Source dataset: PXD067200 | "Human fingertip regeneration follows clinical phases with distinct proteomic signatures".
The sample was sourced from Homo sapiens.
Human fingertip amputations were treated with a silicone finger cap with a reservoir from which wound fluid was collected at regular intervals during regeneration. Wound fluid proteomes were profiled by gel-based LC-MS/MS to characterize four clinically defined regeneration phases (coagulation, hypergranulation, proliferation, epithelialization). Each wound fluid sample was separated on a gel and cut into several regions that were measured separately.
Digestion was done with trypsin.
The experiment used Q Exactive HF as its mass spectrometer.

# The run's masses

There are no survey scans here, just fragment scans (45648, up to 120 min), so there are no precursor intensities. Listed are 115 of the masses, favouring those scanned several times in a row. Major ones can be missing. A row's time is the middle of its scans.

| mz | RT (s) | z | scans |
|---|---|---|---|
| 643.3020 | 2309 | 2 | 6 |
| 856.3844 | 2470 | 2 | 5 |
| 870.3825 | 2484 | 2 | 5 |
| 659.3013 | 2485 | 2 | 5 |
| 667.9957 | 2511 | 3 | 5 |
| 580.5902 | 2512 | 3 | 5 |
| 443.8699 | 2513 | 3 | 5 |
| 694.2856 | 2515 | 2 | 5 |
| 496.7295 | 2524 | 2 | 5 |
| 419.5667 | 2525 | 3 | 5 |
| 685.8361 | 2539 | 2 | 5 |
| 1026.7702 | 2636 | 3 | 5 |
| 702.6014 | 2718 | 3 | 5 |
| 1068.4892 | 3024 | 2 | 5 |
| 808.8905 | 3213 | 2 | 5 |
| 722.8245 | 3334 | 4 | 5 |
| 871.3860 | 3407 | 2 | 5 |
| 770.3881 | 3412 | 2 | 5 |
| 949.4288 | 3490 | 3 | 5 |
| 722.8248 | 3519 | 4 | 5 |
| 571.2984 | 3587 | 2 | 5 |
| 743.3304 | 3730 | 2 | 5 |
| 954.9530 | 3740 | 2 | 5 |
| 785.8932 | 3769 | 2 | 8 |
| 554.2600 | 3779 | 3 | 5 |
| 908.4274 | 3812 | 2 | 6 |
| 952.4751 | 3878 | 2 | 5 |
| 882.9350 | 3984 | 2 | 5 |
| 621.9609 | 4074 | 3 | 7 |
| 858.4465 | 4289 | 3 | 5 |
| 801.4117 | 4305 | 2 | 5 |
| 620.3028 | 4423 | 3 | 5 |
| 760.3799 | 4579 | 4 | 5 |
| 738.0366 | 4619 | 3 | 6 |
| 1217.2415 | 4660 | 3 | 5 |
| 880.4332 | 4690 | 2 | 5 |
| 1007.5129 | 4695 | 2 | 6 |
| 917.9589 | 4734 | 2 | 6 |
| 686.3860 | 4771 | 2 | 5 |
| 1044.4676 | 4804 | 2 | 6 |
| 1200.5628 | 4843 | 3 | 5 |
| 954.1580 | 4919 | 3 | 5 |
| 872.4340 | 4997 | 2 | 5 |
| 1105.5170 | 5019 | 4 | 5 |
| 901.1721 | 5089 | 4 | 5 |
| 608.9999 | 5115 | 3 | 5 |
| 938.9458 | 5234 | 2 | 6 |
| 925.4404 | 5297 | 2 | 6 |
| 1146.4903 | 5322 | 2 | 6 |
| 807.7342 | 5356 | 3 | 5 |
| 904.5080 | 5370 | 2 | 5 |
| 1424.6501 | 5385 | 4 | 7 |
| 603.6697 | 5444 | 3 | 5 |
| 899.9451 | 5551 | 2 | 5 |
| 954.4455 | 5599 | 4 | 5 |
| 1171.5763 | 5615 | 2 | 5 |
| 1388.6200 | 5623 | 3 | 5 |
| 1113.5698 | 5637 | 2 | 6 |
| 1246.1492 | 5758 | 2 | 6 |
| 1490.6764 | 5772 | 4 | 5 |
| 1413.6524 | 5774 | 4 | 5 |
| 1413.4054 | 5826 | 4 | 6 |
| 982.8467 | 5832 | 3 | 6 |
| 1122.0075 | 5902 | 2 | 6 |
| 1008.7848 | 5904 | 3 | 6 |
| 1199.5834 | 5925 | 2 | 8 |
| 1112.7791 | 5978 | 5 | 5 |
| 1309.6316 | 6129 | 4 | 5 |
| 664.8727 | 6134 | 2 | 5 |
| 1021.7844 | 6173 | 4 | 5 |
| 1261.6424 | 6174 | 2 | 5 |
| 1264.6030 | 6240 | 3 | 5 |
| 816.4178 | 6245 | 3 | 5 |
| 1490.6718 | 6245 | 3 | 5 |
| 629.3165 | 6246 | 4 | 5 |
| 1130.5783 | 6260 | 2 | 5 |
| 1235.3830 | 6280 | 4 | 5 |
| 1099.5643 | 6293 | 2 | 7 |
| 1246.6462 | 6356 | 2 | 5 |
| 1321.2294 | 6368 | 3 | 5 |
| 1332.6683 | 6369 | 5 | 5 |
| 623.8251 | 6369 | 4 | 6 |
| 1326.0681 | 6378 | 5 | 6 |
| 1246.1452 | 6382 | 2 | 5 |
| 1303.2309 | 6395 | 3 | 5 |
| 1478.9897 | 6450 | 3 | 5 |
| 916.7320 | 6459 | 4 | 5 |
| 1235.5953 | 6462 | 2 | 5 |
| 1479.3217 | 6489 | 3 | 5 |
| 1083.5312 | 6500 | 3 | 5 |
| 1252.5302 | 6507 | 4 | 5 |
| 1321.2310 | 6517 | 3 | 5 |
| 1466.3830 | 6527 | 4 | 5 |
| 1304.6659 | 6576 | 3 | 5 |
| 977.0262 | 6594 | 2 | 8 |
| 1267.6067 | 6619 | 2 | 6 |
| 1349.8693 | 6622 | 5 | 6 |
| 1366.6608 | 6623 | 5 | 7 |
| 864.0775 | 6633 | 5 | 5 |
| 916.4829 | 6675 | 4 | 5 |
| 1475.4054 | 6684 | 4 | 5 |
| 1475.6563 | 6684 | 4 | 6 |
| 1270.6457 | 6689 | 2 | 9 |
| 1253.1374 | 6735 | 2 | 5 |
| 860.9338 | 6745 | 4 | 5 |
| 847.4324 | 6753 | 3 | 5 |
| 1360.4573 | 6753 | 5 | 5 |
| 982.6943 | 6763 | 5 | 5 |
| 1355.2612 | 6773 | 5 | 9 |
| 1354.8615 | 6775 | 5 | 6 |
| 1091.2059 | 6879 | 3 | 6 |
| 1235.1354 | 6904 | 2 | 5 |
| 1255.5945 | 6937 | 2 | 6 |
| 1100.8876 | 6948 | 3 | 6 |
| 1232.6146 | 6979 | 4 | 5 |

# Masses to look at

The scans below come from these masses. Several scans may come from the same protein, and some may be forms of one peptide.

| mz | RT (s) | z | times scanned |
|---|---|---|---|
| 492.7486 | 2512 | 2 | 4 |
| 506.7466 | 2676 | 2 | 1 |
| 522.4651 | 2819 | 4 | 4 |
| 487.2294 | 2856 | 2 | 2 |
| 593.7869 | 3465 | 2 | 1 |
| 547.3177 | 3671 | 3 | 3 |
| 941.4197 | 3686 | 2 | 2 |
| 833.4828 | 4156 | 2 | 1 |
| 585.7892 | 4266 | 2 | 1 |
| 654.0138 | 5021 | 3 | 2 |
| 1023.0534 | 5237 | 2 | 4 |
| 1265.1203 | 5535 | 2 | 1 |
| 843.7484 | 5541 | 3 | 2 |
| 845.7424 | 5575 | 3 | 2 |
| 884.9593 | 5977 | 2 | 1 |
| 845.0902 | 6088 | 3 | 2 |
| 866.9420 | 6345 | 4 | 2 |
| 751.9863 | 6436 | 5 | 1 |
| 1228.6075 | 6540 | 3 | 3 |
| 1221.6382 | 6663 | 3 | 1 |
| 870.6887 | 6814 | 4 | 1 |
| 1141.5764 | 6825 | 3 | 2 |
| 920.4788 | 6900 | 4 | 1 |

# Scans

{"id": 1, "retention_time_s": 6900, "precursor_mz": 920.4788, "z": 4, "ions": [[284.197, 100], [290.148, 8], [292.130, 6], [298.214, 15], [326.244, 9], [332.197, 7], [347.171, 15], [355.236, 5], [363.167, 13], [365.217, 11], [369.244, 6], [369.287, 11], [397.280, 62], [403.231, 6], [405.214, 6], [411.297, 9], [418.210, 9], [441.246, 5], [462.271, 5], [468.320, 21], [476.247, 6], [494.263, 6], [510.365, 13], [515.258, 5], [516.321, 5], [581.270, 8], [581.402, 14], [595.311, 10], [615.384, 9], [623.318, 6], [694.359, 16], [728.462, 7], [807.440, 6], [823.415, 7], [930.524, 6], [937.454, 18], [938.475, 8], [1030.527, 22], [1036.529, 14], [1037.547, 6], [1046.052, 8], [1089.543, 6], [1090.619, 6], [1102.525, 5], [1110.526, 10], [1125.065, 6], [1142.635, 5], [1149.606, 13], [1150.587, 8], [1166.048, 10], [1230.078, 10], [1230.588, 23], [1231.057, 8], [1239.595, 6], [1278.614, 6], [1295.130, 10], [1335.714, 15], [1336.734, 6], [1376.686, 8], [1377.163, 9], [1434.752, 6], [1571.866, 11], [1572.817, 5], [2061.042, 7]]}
Peak identities:
y(3)	365.217
y(4)	494.263
y(5)	595.311
y(7)	823.415
y(8)	937.454
y(9)	1036.529
y(10)	1149.606
y(11)	1335.714
y(13)	1571.866
y(17)++	1030.527
y(18)++	1110.526
y(21)++	1295.130
y(22)++	1376.686
b(3)	284.197
b(4)	397.280
b(5)	510.365
b(6)	581.402
b(7)	728.462
b(10)	1090.619
y(4)-H2O	476.247
y(19)-NH3++	1166.048
y(20)-NH3++	1230.078
a(4)	369.287
int. AFA	290.148
int. QY	292.130
int. LIA	298.214
int. LVL	326.244
int. IAF	332.197
int. FAQ	347.171
int. AQY	363.167
int. IAFA	403.231
int. QYL	405.214
int. AFAQ	418.210
y(20)-NH3++ 13C	1230.588
Proposed peptide: ALVLIAFAQYLQQC[Carbamidomethyl]PFEDHVK[Carboxymethyl]LVNEVTEFAK 0.75; or another sequence or form 0.25
Source protein: Albumin (ALB, P02768), if the peptide is right

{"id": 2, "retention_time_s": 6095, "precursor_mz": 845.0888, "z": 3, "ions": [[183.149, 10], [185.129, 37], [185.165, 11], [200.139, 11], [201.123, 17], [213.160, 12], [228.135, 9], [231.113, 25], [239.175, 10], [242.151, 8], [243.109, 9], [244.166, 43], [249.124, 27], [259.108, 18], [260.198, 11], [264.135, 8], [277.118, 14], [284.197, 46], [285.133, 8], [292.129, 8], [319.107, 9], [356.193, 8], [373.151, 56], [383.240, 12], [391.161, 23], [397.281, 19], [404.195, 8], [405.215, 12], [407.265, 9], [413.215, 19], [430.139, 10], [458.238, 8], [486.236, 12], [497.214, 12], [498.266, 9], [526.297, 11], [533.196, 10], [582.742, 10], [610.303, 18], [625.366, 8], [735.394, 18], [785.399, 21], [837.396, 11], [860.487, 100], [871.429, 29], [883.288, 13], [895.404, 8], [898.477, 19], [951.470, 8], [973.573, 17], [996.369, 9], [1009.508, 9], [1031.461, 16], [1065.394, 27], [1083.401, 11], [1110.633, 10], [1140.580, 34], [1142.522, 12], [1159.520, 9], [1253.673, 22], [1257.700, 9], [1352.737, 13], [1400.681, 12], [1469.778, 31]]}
Peak identities:
y(2)	260.198
y(3)	407.265
y(7)	860.487
y(8)	973.573
y(9)	1110.633
y(10)	1257.700
y(12)	1469.778
y(12)++	735.394
y(16)++	951.470
b(2)	277.118
b(3)	391.161
b(2)-H2O	259.108
b(3)-H2O	373.151
b(4)-H2O	486.236
a(2)	249.124
int. NLQ	356.193
int. PDFH	497.214
int. PDFHI	610.303
Proposed peptide: EFNLQN[Deamidated]M[Oxidation]GLPDFHIPENLFLK 0.85; or EFNLQNM[Oxidation]GLPDFHIPENLFLK with an M+1 precursor 0.05; or EFNLQ[Deamidated]NM[Oxidation]GLPDFHIPENLFLK 0.05
Source protein: Apolipoprotein B-100 (APOB, P04114)

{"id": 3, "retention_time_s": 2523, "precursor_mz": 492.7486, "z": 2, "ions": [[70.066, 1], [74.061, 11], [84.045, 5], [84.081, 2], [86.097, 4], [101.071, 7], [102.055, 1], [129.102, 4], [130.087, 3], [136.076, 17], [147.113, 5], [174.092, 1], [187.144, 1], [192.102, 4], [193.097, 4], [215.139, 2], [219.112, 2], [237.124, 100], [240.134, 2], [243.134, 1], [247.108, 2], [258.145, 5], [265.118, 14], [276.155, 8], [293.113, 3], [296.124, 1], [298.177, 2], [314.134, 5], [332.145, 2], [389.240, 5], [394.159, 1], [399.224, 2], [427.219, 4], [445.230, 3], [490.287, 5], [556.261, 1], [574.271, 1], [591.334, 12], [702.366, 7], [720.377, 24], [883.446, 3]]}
Peak identities:
y(1)	147.113
y(2)	276.155
y(3)	389.240
y(4)	490.287
y(5)	591.334
y(6)	720.377
y(7)	883.446
b(2)	265.118
b(3)	394.159
y(1)-H2O	129.102
y(1)-NH3	130.087
y(2)-H2O	258.145
y(6)-H2O	702.366
b(2)-H2O	247.108
a(1)	74.061
a(2)	237.124
int. TL-CO	187.144
int. TL	215.139
int. LE	243.134
int. YE	293.113
int. ETT-H2O	314.134
int. ETT	332.145
int. ETTL	445.230
E-H2O immonium	84.045
K-NH3 immonium	84.081
L/I immonium	86.097
E immonium	102.055
Y immonium	136.076
Proposed peptide: TYETTLEK 0.99
Source protein: Albumin (ALB, P02768)

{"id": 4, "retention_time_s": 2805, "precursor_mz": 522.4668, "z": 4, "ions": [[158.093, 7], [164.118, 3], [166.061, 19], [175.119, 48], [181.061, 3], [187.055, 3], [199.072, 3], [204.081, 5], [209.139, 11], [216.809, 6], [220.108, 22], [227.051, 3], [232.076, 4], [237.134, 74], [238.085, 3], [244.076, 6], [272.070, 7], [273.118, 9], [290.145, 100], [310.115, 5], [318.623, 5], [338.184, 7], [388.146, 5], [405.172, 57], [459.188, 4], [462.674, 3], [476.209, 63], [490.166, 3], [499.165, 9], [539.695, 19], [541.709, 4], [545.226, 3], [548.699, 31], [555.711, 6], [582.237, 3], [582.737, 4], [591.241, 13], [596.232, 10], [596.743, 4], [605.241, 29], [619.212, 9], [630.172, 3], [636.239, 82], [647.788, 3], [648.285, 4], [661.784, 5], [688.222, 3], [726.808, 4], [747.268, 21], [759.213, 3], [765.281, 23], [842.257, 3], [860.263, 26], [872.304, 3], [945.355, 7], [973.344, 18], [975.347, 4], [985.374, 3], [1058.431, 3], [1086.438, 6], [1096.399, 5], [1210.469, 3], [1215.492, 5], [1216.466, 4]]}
Peak identities:
y(1)	175.119
y(2)	290.145
y(3)	405.172
y(4)	476.209
y(5)	636.239
y(5)++	318.623
y(6)	765.281
b(2)	237.134
b(3)	338.184
b(7)++	462.674
b(9)	1096.399
b(9)++	548.699
b(10)++	605.241
b(11)++	661.784
y(1)-NH3	158.093
y(2)-NH3	273.118
y(3)-NH3	388.146
y(5)-NH3	619.212
y(6)-H2O	747.268
y(9)-NH3++	545.226
y(16)-H2O++	985.374
b(9)-H2O++	539.695
b(10)-H2O++	596.232
a(2)	209.139
int. C[Carbamidomethyl]A-CO	204.081
int. C[Carbamidomethyl]A	232.076
int. HGD	310.115
Proposed peptide: VHTEC[Carbamidomethyl]C[Carbamidomethyl]HGDLLEC[Carbamidomethyl]ADDR 0.99
Source protein: Albumin (ALB, P02768)

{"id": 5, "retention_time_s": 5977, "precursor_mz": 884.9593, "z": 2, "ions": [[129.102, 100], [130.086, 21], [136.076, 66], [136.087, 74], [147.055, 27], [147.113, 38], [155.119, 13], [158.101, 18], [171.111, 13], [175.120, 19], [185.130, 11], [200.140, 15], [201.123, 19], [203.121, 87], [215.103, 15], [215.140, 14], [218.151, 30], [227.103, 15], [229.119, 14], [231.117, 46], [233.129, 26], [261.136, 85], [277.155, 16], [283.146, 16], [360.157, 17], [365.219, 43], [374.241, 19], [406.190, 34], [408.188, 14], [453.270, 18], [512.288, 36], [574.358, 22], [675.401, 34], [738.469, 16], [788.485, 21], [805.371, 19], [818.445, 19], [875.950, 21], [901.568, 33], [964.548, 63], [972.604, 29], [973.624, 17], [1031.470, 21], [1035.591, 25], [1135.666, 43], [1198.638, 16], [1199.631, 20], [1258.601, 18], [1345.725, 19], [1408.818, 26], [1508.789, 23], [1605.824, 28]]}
Peak identities:
y(1)	147.113
y(2)	218.151
y(3)	365.219
y(4)	512.288
y(8)	964.548
y(9)	1035.591
y(11)	1345.725
y(12)	1508.789
b(2)	261.136
b(6)	805.371
b(8)	1031.470
y(1)-H2O	129.102
y(1)-NH3	130.086
y(2)-H2O	200.140
y(2)-NH3	201.123
b(3)-H2O	406.190
a(1)	136.087
prec-H2O++	875.950
int. PE	227.103
int. PELL	453.270
Y immonium	136.076
Proposed peptide: [Delta:H(2)C(2)]-HPYFYAPELLFFAK 0.45; or another sequence or form 0.55
Source protein: Albumin (ALB, P02768), if the peptide is right

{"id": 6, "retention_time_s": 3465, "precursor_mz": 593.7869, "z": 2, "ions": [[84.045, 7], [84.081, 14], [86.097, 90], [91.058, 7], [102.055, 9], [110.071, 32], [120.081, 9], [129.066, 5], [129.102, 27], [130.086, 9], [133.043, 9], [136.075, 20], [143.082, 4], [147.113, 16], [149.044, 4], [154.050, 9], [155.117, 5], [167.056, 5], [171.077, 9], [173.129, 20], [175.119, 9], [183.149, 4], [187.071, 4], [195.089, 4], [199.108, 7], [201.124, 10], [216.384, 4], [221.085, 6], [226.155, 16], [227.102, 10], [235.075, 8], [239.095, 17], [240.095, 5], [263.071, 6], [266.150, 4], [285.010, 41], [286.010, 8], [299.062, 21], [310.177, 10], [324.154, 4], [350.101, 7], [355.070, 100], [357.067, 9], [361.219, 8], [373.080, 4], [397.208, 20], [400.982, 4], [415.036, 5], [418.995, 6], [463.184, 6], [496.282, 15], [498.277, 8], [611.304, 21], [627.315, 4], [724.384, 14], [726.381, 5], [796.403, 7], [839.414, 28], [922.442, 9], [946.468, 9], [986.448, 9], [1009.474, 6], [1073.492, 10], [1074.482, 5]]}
Peak identities:
y(1)	147.113
y(2)	310.177
y(3)	397.208
y(4)	496.282
y(5)	611.304
y(6)	724.384
y(7)	839.414
y(8)	986.448
y(9)	1073.492
b(2)	201.124
b(4)	463.184
y(1)-H2O	129.102
y(1)-NH3	130.086
a(2)	173.129
int. SM[Oxidation]D	350.101
K-NH3 immonium	84.081
L/I immonium	86.097
Y immonium	136.075
Proposed peptide: LSM[Oxidation]DIDVSYK 0.99
Source protein: Complement C5 (C5, P01031)

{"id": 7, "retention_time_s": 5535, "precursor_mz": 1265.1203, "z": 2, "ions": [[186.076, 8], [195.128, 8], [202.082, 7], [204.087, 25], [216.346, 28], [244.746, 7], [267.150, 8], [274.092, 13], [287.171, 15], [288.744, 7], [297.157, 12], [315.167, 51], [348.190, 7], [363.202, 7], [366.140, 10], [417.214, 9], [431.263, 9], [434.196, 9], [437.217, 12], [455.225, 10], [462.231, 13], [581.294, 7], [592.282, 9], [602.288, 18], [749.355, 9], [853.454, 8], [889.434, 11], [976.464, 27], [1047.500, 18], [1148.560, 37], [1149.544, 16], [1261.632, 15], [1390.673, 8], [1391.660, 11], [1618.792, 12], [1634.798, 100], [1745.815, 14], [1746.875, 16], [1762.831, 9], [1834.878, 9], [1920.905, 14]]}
Peak identities:
y(4)	431.263
y(8)	889.434
y(9)	976.464
y(10)	1047.500
y(11)	1148.560
y(12)	1261.632
y(13)	1390.673
y(15)	1634.798
y(16)	1762.831
y(18)	1920.905
b(2)	202.082
b(3)	315.167
b(4)	462.231
y(16)-NH3	1745.815
b(3)-H2O	297.157
b(5)-NH3	592.282
b(7)-H2O	749.355
a(3)	287.171
int. SLF	348.190
Proposed peptide: NSLFFSAQPFEITASTNNEGNLK 0.99
Source protein: Apolipoprotein B-100 (APOB, P04114)

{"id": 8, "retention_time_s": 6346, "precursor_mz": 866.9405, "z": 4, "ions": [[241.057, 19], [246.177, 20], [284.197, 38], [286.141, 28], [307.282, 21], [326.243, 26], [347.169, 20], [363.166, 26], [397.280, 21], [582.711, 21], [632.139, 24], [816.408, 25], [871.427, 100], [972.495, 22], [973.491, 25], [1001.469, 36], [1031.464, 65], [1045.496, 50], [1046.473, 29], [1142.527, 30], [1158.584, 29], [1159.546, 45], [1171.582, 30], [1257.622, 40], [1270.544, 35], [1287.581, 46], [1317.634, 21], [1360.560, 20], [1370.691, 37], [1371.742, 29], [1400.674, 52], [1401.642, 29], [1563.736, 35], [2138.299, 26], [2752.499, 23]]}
Peak identities:
y(2)	246.177
y(7)	871.427
y(8)	1031.464
y(10)	1287.581
y(11)	1400.674
y(12)	1563.736
b(3)	286.141
b(9)	1046.473
b(10)	1159.546
b(12)	1371.742
y(10)-NH3	1270.544
b(10)-NH3	1142.527
int. ALV	284.197
int. LVL	326.243
int. AQY	363.166
int. ALVL	397.280
Proposed peptide: DLGEENFK[Acetyl]ALVLIAFAQYLQQC[Carbamidomethyl]PFEDHVK 0.35; or another sequence or form 0.65
Source protein: Albumin (ALB, P02768), if the peptide is right

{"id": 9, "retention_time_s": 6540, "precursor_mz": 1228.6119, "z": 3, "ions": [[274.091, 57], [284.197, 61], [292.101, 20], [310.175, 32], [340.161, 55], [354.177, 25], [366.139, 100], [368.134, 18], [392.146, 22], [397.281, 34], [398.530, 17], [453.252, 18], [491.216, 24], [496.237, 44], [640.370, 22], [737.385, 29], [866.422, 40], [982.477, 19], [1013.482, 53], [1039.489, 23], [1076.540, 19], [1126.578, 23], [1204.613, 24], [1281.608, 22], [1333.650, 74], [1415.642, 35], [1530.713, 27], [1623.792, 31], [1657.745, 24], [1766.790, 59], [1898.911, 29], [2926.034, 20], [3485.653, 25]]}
Peak identities:
y(2)	310.175
y(4)	496.237
y(6)	737.385
y(7)	866.422
y(8)	1013.482
y(9)	1126.578
y(11)	1415.642
y(13)	1657.745
y(15)	1898.911
b(4)	491.216
b(10)	1204.613
b(11)	1333.650
int. PQN	340.161
int. FDE	392.146
Proposed peptide: VFDEFKPLVEEPQNLIKQNC[Carbamidomethyl]ELFEQLGEYK 0.90
Source protein: Albumin (ALB, P02768)

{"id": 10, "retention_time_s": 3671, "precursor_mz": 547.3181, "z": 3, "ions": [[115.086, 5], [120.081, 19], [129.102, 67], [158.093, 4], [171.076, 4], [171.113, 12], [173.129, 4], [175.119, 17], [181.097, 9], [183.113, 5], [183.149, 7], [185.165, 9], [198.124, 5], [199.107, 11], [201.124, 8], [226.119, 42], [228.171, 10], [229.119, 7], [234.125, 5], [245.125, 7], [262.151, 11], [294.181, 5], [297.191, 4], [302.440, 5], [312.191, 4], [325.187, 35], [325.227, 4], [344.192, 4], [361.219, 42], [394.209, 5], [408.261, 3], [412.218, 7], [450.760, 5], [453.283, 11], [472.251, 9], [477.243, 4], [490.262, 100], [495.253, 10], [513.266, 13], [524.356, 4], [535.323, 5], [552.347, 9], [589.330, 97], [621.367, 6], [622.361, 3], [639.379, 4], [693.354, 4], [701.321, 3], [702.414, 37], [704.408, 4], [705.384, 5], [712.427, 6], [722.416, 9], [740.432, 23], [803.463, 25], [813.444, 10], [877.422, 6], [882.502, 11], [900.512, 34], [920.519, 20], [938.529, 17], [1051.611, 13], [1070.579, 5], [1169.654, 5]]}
Peak identities:
y(1)	175.119
y(2)	262.151
y(3)	361.219
y(4)	490.262
y(5)	589.330
y(6)	702.414
y(7)	803.463
y(8)	900.512
y(8)++	450.760
b(2)	228.171
b(3)	325.227
b(4)	453.283
b(5)	552.347
b(6)	639.379
b(7)	740.432
b(9)	938.529
b(10)	1051.611
y(1)-NH3	158.093
y(2)-NH3	245.125
y(3)-NH3	344.192
y(4)-H2O	472.251
y(8)-H2O	882.502
y(10)-H2O	1070.579
y(11)-H2O	1169.654
b(5)-NH3	535.323
b(6)-H2O	621.367
b(6)-NH3	622.361
b(7)-H2O	722.416
b(9)-H2O	920.519
a(5)	524.356
int. TP-CO	171.113
int. TP-H2O	181.097
int. PQ-CO	198.124
int. TP	199.107
int. VE-CO	201.124
int. PQ	226.119
int. VE	229.119
int. PTL-H2O	294.181
int. PTL	312.191
int. VPQ	325.187
int. PQVS	412.218
int. PQVST	513.266
Proposed peptide: KVPQVSTPTLVEVSR 0.99
Source protein: Albumin (ALB, P02768)

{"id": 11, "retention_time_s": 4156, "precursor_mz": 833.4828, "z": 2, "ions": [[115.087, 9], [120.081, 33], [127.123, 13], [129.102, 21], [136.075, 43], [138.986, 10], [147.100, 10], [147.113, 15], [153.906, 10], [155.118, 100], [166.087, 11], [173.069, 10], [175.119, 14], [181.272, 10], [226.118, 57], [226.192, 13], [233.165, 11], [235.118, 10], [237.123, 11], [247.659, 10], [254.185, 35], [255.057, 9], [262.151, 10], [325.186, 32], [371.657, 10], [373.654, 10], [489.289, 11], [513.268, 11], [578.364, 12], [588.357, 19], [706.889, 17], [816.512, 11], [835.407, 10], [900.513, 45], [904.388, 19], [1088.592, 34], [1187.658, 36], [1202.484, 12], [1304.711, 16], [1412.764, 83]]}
Compared with scan 10, this peptide measures about 26.02 Da heavier. The peaks in common include scan 10's y(1), y(2) and y(8). Shifted by that mass: that scan's b(2) to 254.185, b(5) to 578.364.
Peak identities:
y(1)	175.119
y(2)	262.151
y(8)	900.513
y(10)	1088.592
y(11)	1187.658
y(13)	1412.764
y(13)++	706.889
b(1)	155.118
b(2)	254.185
b(5)	578.364
a(1)	127.123
a(2)	226.192
int. PQ	226.118
int. VPQ	325.186
int. PQVST	513.268
Proposed peptide: [Delta:H(2)C(2)]-KVPQVSTPTLVEVSR 0.60; or another sequence or form 0.40
Source protein: Albumin (ALB, P02768), if the peptide is right

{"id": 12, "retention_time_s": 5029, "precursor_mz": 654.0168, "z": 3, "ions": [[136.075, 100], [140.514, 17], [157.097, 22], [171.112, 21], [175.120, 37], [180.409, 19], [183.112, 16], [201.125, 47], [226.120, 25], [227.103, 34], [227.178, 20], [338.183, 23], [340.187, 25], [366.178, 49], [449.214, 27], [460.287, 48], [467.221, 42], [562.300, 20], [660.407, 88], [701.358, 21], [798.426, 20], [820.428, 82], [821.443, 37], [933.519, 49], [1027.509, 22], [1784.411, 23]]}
Peak identities:
y(1)	175.120
y(4)	460.287
y(6)	660.407
y(7)	820.428
y(8)	933.519
b(3)	366.178
b(4)	467.221
b(9)	1027.509
b(12)++	701.358
b(4)-H2O	449.214
b(5)-H2O	562.300
a(2)	201.125
a(3)	338.183
int. VA	171.112
Proposed peptide: [Formyl]-SLHTLFGDKLC[Carbamidomethyl]TVATLR 0.55; or SLHT[Formyl]LFGDKLC[Carbamidomethyl]TVATLR 0.20; or S[Formyl]LHTLFGDKLC[Carbamidomethyl]TVATLR 0.15
Source protein: Albumin (ALB, P02768)

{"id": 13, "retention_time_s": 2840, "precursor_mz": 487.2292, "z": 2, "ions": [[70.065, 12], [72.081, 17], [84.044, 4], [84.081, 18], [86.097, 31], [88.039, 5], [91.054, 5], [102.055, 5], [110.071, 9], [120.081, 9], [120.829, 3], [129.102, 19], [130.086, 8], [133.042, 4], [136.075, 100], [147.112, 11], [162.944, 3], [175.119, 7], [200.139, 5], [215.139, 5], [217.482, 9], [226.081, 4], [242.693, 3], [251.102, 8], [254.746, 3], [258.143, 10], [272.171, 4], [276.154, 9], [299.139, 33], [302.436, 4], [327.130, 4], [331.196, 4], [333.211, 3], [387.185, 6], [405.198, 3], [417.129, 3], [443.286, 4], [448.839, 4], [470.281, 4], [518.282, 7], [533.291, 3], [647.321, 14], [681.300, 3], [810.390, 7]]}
Peak identities:
y(1)	147.112
y(2)	276.154
y(3)	405.198
y(4)	518.282
y(5)	647.321
y(6)	810.390
b(2)	327.130
y(1)-H2O	129.102
y(1)-NH3	130.086
y(2)-H2O	258.143
y(3)-H2O	387.185
a(2)	299.139
E-H2O immonium	84.044
K-NH3 immonium	84.081
L/I immonium	86.097
E immonium	102.055
Y immonium	136.075
Proposed peptide: YYELEEK 0.99
Source protein: Apolipoprotein B-100 (APOB, P04114)

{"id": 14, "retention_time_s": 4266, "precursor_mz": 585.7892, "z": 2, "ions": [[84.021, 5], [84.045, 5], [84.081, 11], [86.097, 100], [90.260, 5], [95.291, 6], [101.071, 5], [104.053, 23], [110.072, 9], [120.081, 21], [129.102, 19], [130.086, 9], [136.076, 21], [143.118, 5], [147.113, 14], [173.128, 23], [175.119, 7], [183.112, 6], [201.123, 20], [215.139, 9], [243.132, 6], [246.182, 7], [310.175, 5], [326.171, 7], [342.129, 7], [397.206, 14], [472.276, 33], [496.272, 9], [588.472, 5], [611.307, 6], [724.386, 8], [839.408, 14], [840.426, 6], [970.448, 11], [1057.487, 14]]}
Compared with scan 6, this peptide measures about 16.00 Da lighter. Recurring here: that scan's b(2), y(1), y(2), y(3), y(4), y(5), y(6) and y(7). Moved by the same mass: scan 6's y(8) to 970.448, y(9) to 1057.487.
Peak identities:
y(1)	147.113
y(2)	310.175
y(3)	397.206
y(4)	496.272
y(5)	611.307
y(6)	724.386
y(7)	839.408
y(8)	970.448
y(9)	1057.487
b(2)	201.123
y(1)-H2O	129.102
y(1)-NH3	130.086
b(2)-H2O	183.112
a(2)	173.128
K-NH3 immonium	84.081
L/I immonium	86.097
M immonium	104.053
Y immonium	136.076
Proposed peptide: LSMDIDVSYK 0.99
Source protein: Complement C5 (C5, P01031)

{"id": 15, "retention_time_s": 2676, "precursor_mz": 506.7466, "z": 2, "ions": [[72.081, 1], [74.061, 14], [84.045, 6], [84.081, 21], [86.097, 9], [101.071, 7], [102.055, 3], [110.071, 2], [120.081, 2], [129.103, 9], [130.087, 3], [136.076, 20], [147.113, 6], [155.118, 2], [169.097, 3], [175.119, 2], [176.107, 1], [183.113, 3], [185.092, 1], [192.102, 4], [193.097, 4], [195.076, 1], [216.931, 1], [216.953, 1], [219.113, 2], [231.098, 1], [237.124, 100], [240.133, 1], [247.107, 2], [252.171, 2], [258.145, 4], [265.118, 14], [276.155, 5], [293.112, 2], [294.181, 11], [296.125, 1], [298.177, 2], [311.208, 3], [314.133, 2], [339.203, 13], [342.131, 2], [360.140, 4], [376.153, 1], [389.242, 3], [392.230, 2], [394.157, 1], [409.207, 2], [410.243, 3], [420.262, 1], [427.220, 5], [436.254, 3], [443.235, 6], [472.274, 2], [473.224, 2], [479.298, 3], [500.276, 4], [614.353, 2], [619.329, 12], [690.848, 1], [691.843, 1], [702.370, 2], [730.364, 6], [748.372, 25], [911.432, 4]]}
Compared with scan 3, this peptide measures about 28.00 Da heavier. Recurring here: scan 3's b(2), b(3), y(1), y(2) and y(3). Shifted by that mass: that scan's y(5) to 619.329, y(6) to 748.372, y(7) to 911.432.
Peak identities:
y(1)	147.113
y(2)	276.155
y(3)	389.242
y(5)	619.329
y(6)	748.372
y(7)	911.432
b(2)	265.118
b(3)	394.157
y(1)-H2O	129.103
y(1)-NH3	130.087
y(2)-H2O	258.145
y(4)-H2O	472.274
y(6)-H2O	730.364
b(2)-H2O	247.107
b(3)-H2O	376.153
a(1)	74.061
a(2)	237.124
int. T[Formyl]T	231.098
int. YE	293.112
int. ET[Formyl]T-H2O	342.131
int. ET[Formyl]T	360.140
int. ET[Formyl]TL	473.224
E-H2O immonium	84.045
K-NH3 immonium	84.081
L/I immonium	86.097
E immonium	102.055
Y immonium	136.076
Proposed peptide: TYET[Formyl]TLEK 0.50; or TYETT[Formyl]LEK 0.35
Source protein: Albumin (ALB, P02768)

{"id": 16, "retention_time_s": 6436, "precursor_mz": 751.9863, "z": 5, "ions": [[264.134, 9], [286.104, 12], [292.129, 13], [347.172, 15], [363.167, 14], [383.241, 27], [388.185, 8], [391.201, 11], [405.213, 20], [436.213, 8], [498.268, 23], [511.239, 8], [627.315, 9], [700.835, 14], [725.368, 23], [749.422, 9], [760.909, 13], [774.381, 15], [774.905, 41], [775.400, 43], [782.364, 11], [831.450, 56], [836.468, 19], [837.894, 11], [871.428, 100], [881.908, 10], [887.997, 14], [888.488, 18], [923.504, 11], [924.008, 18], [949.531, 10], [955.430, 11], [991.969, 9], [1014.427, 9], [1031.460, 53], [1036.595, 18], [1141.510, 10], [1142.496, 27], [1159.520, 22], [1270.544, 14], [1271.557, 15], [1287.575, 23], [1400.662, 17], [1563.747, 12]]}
Peak identities:
y(3)	383.241
y(4)	498.268
y(5)	627.315
y(6)	774.381
y(7)	871.428
y(7)++	436.213
y(8)	1031.460
y(9)	1159.520
y(10)	1287.575
y(11)	1400.662
y(11)++	700.835
y(12)	1563.747
y(12)++	782.364
y(14)++	881.908
y(15)++	955.430
b(3)	391.201
b(13)++	775.400
b(15)++	888.488
b(16)++	924.008
y(8)-NH3	1014.427
y(9)-H2O	1141.510
y(9)-NH3	1142.496
y(10)-NH3	1270.544
y(13)-NH3++	837.894
int. QY-CO	264.134
int. QY	292.129
int. FAQ	347.172
int. AQY	363.167
int. FK[Carboxymethyl]A	405.213
y(10)-NH3 13C	1271.557
Proposed peptide: FKDLGEENFK[Carboxymethyl]ALVLIAFAQYLQQC[Carbamidomethyl]PFEDHVK 0.25; or FK[Carboxymethyl]DLGEENFKALVLIAFAQYLQQC[Carbamidomethyl]PFEDHVK 0.05; or another sequence or form 0.70
Source protein: Albumin (ALB, P02768), if the peptide is right

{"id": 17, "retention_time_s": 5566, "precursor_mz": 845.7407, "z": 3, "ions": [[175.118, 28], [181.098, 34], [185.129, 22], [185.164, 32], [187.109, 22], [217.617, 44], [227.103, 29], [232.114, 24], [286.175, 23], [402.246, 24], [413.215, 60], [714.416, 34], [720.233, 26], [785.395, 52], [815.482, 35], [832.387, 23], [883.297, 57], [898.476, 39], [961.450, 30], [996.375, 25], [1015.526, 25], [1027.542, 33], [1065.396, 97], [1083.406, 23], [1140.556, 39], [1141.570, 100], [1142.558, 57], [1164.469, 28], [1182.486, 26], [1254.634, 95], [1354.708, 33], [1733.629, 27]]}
Peak identities:
y(3)	413.215
y(6)	785.395
y(7)	898.476
y(8)	1027.542
y(9)	1141.570
y(10)	1254.634
b(6)	720.233
b(7)	883.297
b(8)	996.375
b(9)	1083.406
b(10)	1182.486
b(2)-CH4SO	181.098
b(9)-H2O	1065.396
b(10)-H2O	1164.469
int. SV	187.109
int. SVV	286.175
Proposed peptide: M[Oxidation]PC[Carbamidomethyl]AEDYLSVVLNQ[Deamidated]LC[Carbamidomethyl]VLHEK 0.60; or M[Oxidation]PC[Carbamidomethyl]AEDYLSVVLN[Deamidated]QLC[Carbamidomethyl]VLHEK 0.30
Source protein: Albumin (ALB, P02768)

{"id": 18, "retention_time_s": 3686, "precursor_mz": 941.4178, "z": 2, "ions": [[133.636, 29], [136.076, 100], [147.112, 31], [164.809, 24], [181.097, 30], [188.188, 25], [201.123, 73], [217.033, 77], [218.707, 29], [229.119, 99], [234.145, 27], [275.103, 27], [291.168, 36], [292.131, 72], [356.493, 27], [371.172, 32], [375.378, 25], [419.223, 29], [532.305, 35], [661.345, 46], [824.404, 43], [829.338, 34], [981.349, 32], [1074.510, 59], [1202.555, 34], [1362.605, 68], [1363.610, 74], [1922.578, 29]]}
Peak identities:
y(1)	147.112
y(2)	234.145
y(3)	291.168
y(4)	419.223
y(5)	532.305
y(6)	661.345
y(7)	824.404
y(9)	1074.510
y(10)	1202.555
y(11)	1362.605
b(2)	229.119
a(2)	201.123
int. YQ	292.131
Y immonium	136.076
y(11) 13C	1363.610
Proposed peptide: VEYQC[Carbamidomethyl]QSYYELQGSK 0.99
Source protein: Complement factor H-related protein 4 (CFHR4, Q92496)

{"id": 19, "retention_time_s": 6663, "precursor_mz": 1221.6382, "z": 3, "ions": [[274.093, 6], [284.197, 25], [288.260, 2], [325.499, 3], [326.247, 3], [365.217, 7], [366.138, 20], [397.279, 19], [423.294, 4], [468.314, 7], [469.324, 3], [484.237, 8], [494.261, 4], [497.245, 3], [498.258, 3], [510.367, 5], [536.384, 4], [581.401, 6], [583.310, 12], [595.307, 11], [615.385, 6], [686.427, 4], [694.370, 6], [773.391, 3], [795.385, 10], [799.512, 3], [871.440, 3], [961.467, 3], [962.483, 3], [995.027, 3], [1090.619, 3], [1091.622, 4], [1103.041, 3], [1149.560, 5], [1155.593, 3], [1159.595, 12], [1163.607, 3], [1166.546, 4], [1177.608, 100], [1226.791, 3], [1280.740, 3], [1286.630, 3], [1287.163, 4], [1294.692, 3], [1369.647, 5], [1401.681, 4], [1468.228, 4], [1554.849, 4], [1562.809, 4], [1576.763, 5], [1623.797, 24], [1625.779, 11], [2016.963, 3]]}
Peak identities:
y(3)	365.217
y(4)	494.261
y(5)	595.307
y(6)	694.370
y(19)++	1166.546
y(21)++	1287.163
y(24)++	1468.228
b(3)	284.197
b(4)	397.279
b(5)	510.367
b(6)	581.401
b(8)	799.512
b(10)	1090.619
b(20)-H2O++	1163.607
b(10) 13C	1091.622
Proposed peptide: ALVLIAFAQYLQQC[Carbamidomethyl]PFEDHVK[Acetyl]LVNEVTEFAK 0.25; or another sequence or form 0.75
Source protein: Albumin (ALB, P02768), if the peptide is right

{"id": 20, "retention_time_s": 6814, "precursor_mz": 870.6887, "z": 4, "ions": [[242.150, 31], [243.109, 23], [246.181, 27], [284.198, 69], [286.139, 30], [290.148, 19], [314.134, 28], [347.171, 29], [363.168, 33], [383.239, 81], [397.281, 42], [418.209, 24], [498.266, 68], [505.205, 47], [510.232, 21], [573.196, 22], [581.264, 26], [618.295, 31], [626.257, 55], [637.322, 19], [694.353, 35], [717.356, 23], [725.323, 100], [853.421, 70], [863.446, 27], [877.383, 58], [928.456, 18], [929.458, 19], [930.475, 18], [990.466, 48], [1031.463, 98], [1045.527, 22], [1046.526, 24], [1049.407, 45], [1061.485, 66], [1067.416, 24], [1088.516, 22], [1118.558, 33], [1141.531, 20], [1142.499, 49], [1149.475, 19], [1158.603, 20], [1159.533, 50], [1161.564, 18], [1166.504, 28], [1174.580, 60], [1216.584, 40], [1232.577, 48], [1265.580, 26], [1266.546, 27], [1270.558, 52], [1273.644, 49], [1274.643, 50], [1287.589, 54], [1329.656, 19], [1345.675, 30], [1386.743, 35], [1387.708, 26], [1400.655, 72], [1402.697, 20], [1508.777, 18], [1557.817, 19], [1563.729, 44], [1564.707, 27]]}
Peak identities:
y(2)	246.181
y(3)	383.239
y(4)	498.266
y(8)	1031.463
y(9)	1159.533
y(10)	1287.589
y(11)	1400.655
y(12)	1563.729
b(3)	286.139
b(8)	990.466
b(9)	1061.485
b(10)	1174.580
b(11)	1273.644
b(11)++	637.322
b(12)	1386.743
y(7)-H2O	853.421
y(9)-H2O	1141.531
y(9)-NH3	1142.499
y(10)-NH3	1270.558
int. LQ	242.150
int. ALV	284.198
int. AFA	290.148
int. FAQ	347.171
int. AQY	363.168
int. ALVL	397.281
int. AFAQ	418.209
int. FAQY	510.232
int. PFEDH	626.257
int. PFEDHV	725.323
b(11) 13C	1274.643
Proposed peptide: DLGEENFK[Carbamidomethyl]ALVLIAFAQYLQQC[Carbamidomethyl]PFEDHVK 0.45; or D[Carbamidomethyl]LGEENFKALVLIAFAQYLQQC[Carbamidomethyl]PFEDHVK 0.10; or DLGE[Carbamidomethyl]ENFKALVLIAFAQYLQQC[Carbamidomethyl]PFEDHVK 0.10; or DLGEE[Carbamidomethyl]NFKALVLIAFAQYLQQC[Carbamidomethyl]PFEDHVK 0.10; or another sequence or form 0.25
Source protein: Albumin (ALB, P02768), if the peptide is right

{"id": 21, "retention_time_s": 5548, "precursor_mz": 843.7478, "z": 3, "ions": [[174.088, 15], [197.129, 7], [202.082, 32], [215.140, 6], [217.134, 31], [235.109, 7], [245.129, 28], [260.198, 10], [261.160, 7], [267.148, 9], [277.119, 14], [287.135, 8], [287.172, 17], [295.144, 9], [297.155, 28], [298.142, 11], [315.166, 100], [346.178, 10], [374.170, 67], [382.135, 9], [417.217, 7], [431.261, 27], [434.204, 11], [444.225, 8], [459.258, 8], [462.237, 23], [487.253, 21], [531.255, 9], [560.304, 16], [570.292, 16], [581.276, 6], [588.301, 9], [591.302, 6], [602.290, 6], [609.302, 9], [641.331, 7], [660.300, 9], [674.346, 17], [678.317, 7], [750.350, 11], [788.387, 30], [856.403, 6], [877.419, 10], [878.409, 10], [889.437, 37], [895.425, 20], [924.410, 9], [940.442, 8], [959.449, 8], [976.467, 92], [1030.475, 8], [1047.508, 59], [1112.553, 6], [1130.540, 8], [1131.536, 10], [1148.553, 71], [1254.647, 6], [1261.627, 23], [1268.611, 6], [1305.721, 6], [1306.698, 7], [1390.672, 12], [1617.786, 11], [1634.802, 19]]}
Same neutral mass as scan 7, in a different charge state and at about the same time. The peaks in common include that scan's y(4), y(8), y(9), y(10), y(11), y(12), y(13) and y(15).
Peak identities:
y(2)	260.198
y(4)	431.261
y(5)	560.304
y(6)	674.346
y(7)	788.387
y(8)	889.437
y(9)	976.467
y(10)	1047.508
y(11)	1148.553
y(12)	1261.627
y(13)	1390.672
y(15)	1634.802
b(2)	202.082
b(3)	315.166
b(4)	462.237
b(5)	609.302
b(8)	895.425
y(9)-NH3	959.449
y(10)-NH3	1030.475
y(11)-H2O	1130.540
y(11)-NH3	1131.536
y(15)-NH3	1617.786
b(3)-H2O	297.155
b(3)-NH3	298.142
b(4)-H2O	444.225
b(6)-H2O	678.317
b(7)-NH3	750.350
b(8)-H2O	877.419
b(8)-NH3	878.409
a(2)	174.088
a(3)	287.172
int. IT-H2O	197.129
int. IT	215.140
int. PF-CO	217.134
int. FS	235.109
int. PF	245.129
int. LF	261.160
int. FF-CO	267.148
int. FE	277.119
int. SAQ	287.135
int. FF	295.144
int. PFE	374.170
int. FSAQ	434.204
int. PFEI	487.253
int. PFEIT	588.301
Proposed peptide: NSLFFSAQPFEITASTNNEGNLK 0.99
Source protein: Apolipoprotein B-100 (APOB, P04114)

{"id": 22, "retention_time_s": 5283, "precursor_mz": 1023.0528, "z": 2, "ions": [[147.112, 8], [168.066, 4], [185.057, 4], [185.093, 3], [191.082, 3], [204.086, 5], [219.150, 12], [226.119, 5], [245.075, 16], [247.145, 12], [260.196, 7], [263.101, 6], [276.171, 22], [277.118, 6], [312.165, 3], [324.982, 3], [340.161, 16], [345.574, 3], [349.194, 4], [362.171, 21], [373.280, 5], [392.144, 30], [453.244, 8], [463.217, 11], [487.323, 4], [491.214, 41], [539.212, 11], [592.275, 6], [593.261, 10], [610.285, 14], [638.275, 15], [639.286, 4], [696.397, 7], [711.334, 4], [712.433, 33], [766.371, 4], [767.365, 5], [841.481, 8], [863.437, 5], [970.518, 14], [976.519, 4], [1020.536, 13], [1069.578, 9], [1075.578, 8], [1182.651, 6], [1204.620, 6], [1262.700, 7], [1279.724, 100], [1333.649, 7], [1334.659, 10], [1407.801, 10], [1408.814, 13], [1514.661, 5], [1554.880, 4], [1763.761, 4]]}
Against scan 9, the neutral mass is about 1638.72 Da lighter. Recurring here: that scan's b(4), b(10) and b(11). Shifted by that mass: scan 9's y(15) to 260.196 (y(2) here).
Peak identities:
y(1)	147.112
y(2)	260.196
y(3)	373.280
y(4)	487.323
y(6)	712.433
y(7)	841.481
y(8)	970.518
y(9)	1069.578
y(10)	1182.651
y(11)	1279.724
y(12)	1407.801
y(13)	1554.880
b(2)	247.145
b(3)	362.171
b(4)	491.214
b(5)	638.275
b(6)	766.371
b(7)	863.437
b(8)	976.519
b(9)	1075.578
b(10)	1204.620
b(11)	1333.649
y(11)-NH3	1262.700
a(2)	219.150
a(4)	463.217
a(5)	610.285
int. PQ	226.119
int. DE	245.075
int. FD	263.101
int. FK	276.171
int. EF	277.118
int. PQN	340.161
int. FDE	392.144
int. PQNL	453.244
int. FDEF	539.212
b(11) 13C	1334.659
y(12) 13C	1408.814
Proposed peptide: VFDEFKPLVEEPQNLIK 0.99
Source protein: Albumin (ALB, P02768)

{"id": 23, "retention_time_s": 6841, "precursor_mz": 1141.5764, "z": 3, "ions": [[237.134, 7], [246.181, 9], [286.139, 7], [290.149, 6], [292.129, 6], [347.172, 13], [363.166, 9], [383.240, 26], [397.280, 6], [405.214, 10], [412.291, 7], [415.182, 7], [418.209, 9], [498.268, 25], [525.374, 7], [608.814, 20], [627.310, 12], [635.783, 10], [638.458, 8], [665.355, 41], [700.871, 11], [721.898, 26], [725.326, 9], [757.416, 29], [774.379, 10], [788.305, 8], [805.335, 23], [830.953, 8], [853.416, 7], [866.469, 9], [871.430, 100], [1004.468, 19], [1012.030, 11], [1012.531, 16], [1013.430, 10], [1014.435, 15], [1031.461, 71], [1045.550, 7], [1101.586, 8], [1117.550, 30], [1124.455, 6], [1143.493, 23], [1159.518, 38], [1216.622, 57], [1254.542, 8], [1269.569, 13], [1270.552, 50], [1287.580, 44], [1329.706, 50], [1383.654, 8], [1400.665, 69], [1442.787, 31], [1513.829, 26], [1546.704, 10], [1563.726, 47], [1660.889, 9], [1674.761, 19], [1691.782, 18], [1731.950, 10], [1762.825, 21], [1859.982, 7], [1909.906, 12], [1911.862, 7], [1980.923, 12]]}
Peak identities:
y(2)	246.181
y(3)	383.240
y(4)	498.268
y(5)	627.310
y(6)	774.379
y(7)	871.430
y(8)	1031.461
y(9)	1159.518
y(10)	1287.580
y(11)	1400.665
y(12)	1563.726
y(13)	1691.782
y(14)	1762.825
y(16)	1980.923
b(3)	286.139
b(4)	415.182
b(7)	805.335
b(9)	1004.468
b(10)	1117.550
b(11)	1216.622
b(11)++	608.814
b(12)	1329.706
b(12)++	665.355
b(13)	1442.787
b(13)++	721.898
b(14)	1513.829
b(14)++	757.416
b(15)	1660.889
b(15)++	830.953
b(16)++	866.469
b(17)	1859.982
b(18)++	1012.030
y(7)-H2O	853.416
y(8)-NH3	1014.435
y(10)-H2O	1269.569
y(10)-NH3	1270.552
y(10)-NH3++	635.783
y(12)-NH3	1546.704
y(13)-NH3	1674.761
b(7)-NH3	788.305
int. HV	237.134
int. AFA	290.149
int. QY	292.129
int. FAQ	347.172
int. AQY	363.166
int. ALVL	397.280
int. QYL	405.214
int. KALV	412.291
int. AFAQ	418.209
int. PFEDHV	725.326
b(18)++ 13C	1012.531
Proposed peptide: DLGEENFKALVLIAFAQYLQQC[Carbamidomethyl]PFEDHVK 0.99
Source protein: Albumin (ALB, P02768)

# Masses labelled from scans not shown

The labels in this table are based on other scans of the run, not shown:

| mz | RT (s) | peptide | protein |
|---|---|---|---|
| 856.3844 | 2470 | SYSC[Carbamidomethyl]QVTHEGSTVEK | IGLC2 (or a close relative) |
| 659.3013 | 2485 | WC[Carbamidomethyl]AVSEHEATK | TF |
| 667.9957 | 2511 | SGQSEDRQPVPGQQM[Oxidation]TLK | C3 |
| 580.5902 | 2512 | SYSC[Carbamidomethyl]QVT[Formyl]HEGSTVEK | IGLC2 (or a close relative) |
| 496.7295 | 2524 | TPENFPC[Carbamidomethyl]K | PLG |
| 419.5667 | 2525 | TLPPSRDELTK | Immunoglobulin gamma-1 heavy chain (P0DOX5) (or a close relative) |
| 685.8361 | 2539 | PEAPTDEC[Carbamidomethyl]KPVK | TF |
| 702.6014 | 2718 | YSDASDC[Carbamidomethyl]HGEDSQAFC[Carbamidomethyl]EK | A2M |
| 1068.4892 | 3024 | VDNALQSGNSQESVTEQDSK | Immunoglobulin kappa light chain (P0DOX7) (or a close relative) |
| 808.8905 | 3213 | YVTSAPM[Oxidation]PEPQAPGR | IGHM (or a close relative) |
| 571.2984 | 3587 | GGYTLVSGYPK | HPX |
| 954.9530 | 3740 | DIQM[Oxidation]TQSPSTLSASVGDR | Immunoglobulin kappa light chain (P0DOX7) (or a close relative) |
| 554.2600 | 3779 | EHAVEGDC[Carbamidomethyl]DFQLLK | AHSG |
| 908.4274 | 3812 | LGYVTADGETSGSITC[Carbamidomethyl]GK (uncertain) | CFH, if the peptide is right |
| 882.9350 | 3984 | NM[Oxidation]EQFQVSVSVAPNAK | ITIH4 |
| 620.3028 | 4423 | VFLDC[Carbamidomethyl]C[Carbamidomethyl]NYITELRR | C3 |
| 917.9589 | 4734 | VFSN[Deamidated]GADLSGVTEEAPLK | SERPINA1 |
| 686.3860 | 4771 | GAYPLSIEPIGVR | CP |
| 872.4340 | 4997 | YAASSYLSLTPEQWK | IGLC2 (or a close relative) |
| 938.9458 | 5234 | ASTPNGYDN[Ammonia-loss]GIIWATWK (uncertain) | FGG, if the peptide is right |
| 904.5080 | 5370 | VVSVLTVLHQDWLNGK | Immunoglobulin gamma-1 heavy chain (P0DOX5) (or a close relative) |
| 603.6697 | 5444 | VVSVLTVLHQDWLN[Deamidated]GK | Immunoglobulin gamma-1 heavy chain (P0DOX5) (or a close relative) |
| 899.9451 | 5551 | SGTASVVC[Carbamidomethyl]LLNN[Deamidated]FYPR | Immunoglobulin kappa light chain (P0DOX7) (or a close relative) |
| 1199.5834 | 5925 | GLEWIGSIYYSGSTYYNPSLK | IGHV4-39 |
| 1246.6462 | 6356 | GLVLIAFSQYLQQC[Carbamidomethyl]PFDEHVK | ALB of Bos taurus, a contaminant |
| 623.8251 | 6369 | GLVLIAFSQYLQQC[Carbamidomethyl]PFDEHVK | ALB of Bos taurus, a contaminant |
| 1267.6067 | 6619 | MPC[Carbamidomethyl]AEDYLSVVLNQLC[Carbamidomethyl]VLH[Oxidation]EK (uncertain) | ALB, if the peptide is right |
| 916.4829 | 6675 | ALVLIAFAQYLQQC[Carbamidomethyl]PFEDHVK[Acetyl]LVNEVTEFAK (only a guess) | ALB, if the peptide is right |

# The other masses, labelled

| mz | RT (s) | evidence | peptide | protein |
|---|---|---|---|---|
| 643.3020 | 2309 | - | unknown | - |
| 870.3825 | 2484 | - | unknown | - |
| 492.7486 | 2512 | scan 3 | TYETTLEK | ALB |
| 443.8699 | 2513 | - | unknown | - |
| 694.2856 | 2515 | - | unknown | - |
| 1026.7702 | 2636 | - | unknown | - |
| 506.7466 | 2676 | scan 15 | TYET[Formyl]TLEK (site uncertain) | ALB |
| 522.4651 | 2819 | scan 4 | VHTEC[Carbamidomethyl]C[Carbamidomethyl]HGDLLEC[Carbamidomethyl]ADDR | ALB |
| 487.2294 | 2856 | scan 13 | YYELEEK | APOB |
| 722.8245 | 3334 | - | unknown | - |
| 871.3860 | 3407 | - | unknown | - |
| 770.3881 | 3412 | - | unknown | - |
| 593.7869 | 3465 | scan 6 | LSM[Oxidation]DIDVSYK | C5 |
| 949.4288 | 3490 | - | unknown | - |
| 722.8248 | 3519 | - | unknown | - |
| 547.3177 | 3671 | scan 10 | KVPQVSTPTLVEVSR | ALB |
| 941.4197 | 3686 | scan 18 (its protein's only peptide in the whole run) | VEYQC[Carbamidomethyl]QSYYELQGSK | CFHR4 (rests on one peptide) |
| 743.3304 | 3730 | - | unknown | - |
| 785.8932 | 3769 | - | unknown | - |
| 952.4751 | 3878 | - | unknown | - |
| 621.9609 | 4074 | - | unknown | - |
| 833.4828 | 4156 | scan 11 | [Delta:H(2)C(2)]-KVPQVSTPTLVEVSR (uncertain) | ALB, if the peptide is right |
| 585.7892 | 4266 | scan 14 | LSMDIDVSYK | C5 |
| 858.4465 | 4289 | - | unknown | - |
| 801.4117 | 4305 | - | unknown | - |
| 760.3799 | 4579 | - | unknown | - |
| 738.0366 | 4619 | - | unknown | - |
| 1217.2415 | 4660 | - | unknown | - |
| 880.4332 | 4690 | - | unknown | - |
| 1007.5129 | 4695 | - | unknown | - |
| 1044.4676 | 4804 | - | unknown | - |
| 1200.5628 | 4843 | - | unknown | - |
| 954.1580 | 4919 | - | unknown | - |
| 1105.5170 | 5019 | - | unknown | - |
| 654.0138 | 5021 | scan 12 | [Formyl]-SLHTLFGDKLC[Carbamidomethyl]TVATLR (site uncertain) | ALB |
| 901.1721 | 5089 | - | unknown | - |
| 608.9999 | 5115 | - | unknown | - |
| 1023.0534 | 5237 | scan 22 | VFDEFKPLVEEPQNLIK | ALB |
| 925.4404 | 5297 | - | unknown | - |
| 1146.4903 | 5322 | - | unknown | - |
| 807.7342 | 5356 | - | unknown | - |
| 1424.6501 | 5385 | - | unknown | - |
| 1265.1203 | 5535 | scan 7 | NSLFFSAQPFEITASTNNEGNLK | APOB |
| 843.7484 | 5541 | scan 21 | NSLFFSAQPFEITASTNNEGNLK | APOB |
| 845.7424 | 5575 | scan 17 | M[Oxidation]PC[Carbamidomethyl]AEDYLSVVLNQ[Deamidated]LC[Carbamidomethyl]VLHEK (site uncertain) | ALB |
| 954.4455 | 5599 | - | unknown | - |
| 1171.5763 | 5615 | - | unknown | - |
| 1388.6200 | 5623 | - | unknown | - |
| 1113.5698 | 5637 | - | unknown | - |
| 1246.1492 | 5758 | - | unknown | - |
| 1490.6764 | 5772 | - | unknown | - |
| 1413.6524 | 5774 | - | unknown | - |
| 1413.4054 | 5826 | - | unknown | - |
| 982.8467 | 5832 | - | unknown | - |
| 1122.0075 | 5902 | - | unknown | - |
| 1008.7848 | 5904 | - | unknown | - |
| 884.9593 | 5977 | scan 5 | [Delta:H(2)C(2)]-HPYFYAPELLFFAK (only a guess) | ALB, if the peptide is right |
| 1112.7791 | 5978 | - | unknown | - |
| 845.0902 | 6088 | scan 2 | EFNLQN[Deamidated]M[Oxidation]GLPDFHIPENLFLK (modification uncertain) | APOB |
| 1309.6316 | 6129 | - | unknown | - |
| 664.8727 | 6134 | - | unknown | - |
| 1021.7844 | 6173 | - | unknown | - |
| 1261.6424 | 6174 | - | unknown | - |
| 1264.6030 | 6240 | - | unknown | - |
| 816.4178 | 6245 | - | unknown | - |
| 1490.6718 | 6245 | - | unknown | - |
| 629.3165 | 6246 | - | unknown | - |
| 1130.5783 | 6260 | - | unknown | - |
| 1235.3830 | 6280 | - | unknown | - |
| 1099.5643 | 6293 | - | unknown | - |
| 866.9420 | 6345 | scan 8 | DLGEENFK[Acetyl]ALVLIAFAQYLQQC[Carbamidomethyl]PFEDHVK (only a guess) | ALB, if the peptide is right |
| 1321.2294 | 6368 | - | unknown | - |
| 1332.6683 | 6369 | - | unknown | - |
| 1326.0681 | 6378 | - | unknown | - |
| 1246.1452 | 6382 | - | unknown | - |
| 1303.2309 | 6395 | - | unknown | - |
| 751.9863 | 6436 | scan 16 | FKDLGEENFK[Carboxymethyl]ALVLIAFAQYLQQC[Carbamidomethyl]PFEDHVK (only a guess) | ALB, if the peptide is right |
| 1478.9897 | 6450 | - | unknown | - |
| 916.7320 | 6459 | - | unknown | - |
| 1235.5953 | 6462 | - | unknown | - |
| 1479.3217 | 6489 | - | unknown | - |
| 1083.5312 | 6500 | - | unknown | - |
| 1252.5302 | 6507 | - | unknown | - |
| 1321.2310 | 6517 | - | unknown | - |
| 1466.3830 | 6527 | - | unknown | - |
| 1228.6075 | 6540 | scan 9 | VFDEFKPLVEEPQNLIKQNC[Carbamidomethyl]ELFEQLGEYK | ALB |
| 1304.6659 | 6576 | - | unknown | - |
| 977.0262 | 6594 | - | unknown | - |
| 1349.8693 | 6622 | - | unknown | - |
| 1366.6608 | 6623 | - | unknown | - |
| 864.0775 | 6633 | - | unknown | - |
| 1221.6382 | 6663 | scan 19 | ALVLIAFAQYLQQC[Carbamidomethyl]PFEDHVK[Acetyl]LVNEVTEFAK (only a guess) | ALB, if the peptide is right |
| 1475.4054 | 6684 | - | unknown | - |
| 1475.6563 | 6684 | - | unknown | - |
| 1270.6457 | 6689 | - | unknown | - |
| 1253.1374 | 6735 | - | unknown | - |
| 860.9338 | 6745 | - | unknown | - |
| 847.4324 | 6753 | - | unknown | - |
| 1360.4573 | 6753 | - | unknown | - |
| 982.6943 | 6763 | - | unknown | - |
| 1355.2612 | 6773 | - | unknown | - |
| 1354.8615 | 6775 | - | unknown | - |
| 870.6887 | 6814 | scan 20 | DLGEENFK[Carbamidomethyl]ALVLIAFAQYLQQC[Carbamidomethyl]PFEDHVK (only a guess) | ALB, if the peptide is right |
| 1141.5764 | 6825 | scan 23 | DLGEENFKALVLIAFAQYLQQC[Carbamidomethyl]PFEDHVK | ALB |
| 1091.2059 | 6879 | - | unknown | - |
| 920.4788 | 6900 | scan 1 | ALVLIAFAQYLQQC[Carbamidomethyl]PFEDHVK[Carboxymethyl]LVNEVTEFAK (uncertain) | ALB, if the peptide is right |
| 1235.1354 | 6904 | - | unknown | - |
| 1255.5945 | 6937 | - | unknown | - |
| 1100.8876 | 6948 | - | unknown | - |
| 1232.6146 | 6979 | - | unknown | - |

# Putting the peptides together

- Scans 2, 7, 13 and 21: 3 peptides of Apolipoprotein B-100 (APOB, P04114). These scans cover residues 1260-1280, 3035-3057 and 4400-4406 of its 4563 residues.
- Scans 3, 4, 9, 10, 12, 15, 17, 22 and 23: 8 peptides of Albumin (ALB, P02768). These scans cover residues 37-65, 89-105, 265-281, 376-383, 397-426, 438-452 and 470-490 of its 609 residues. Scans 1, 5, 8, 11, 16, 19 and 20 may belong here too.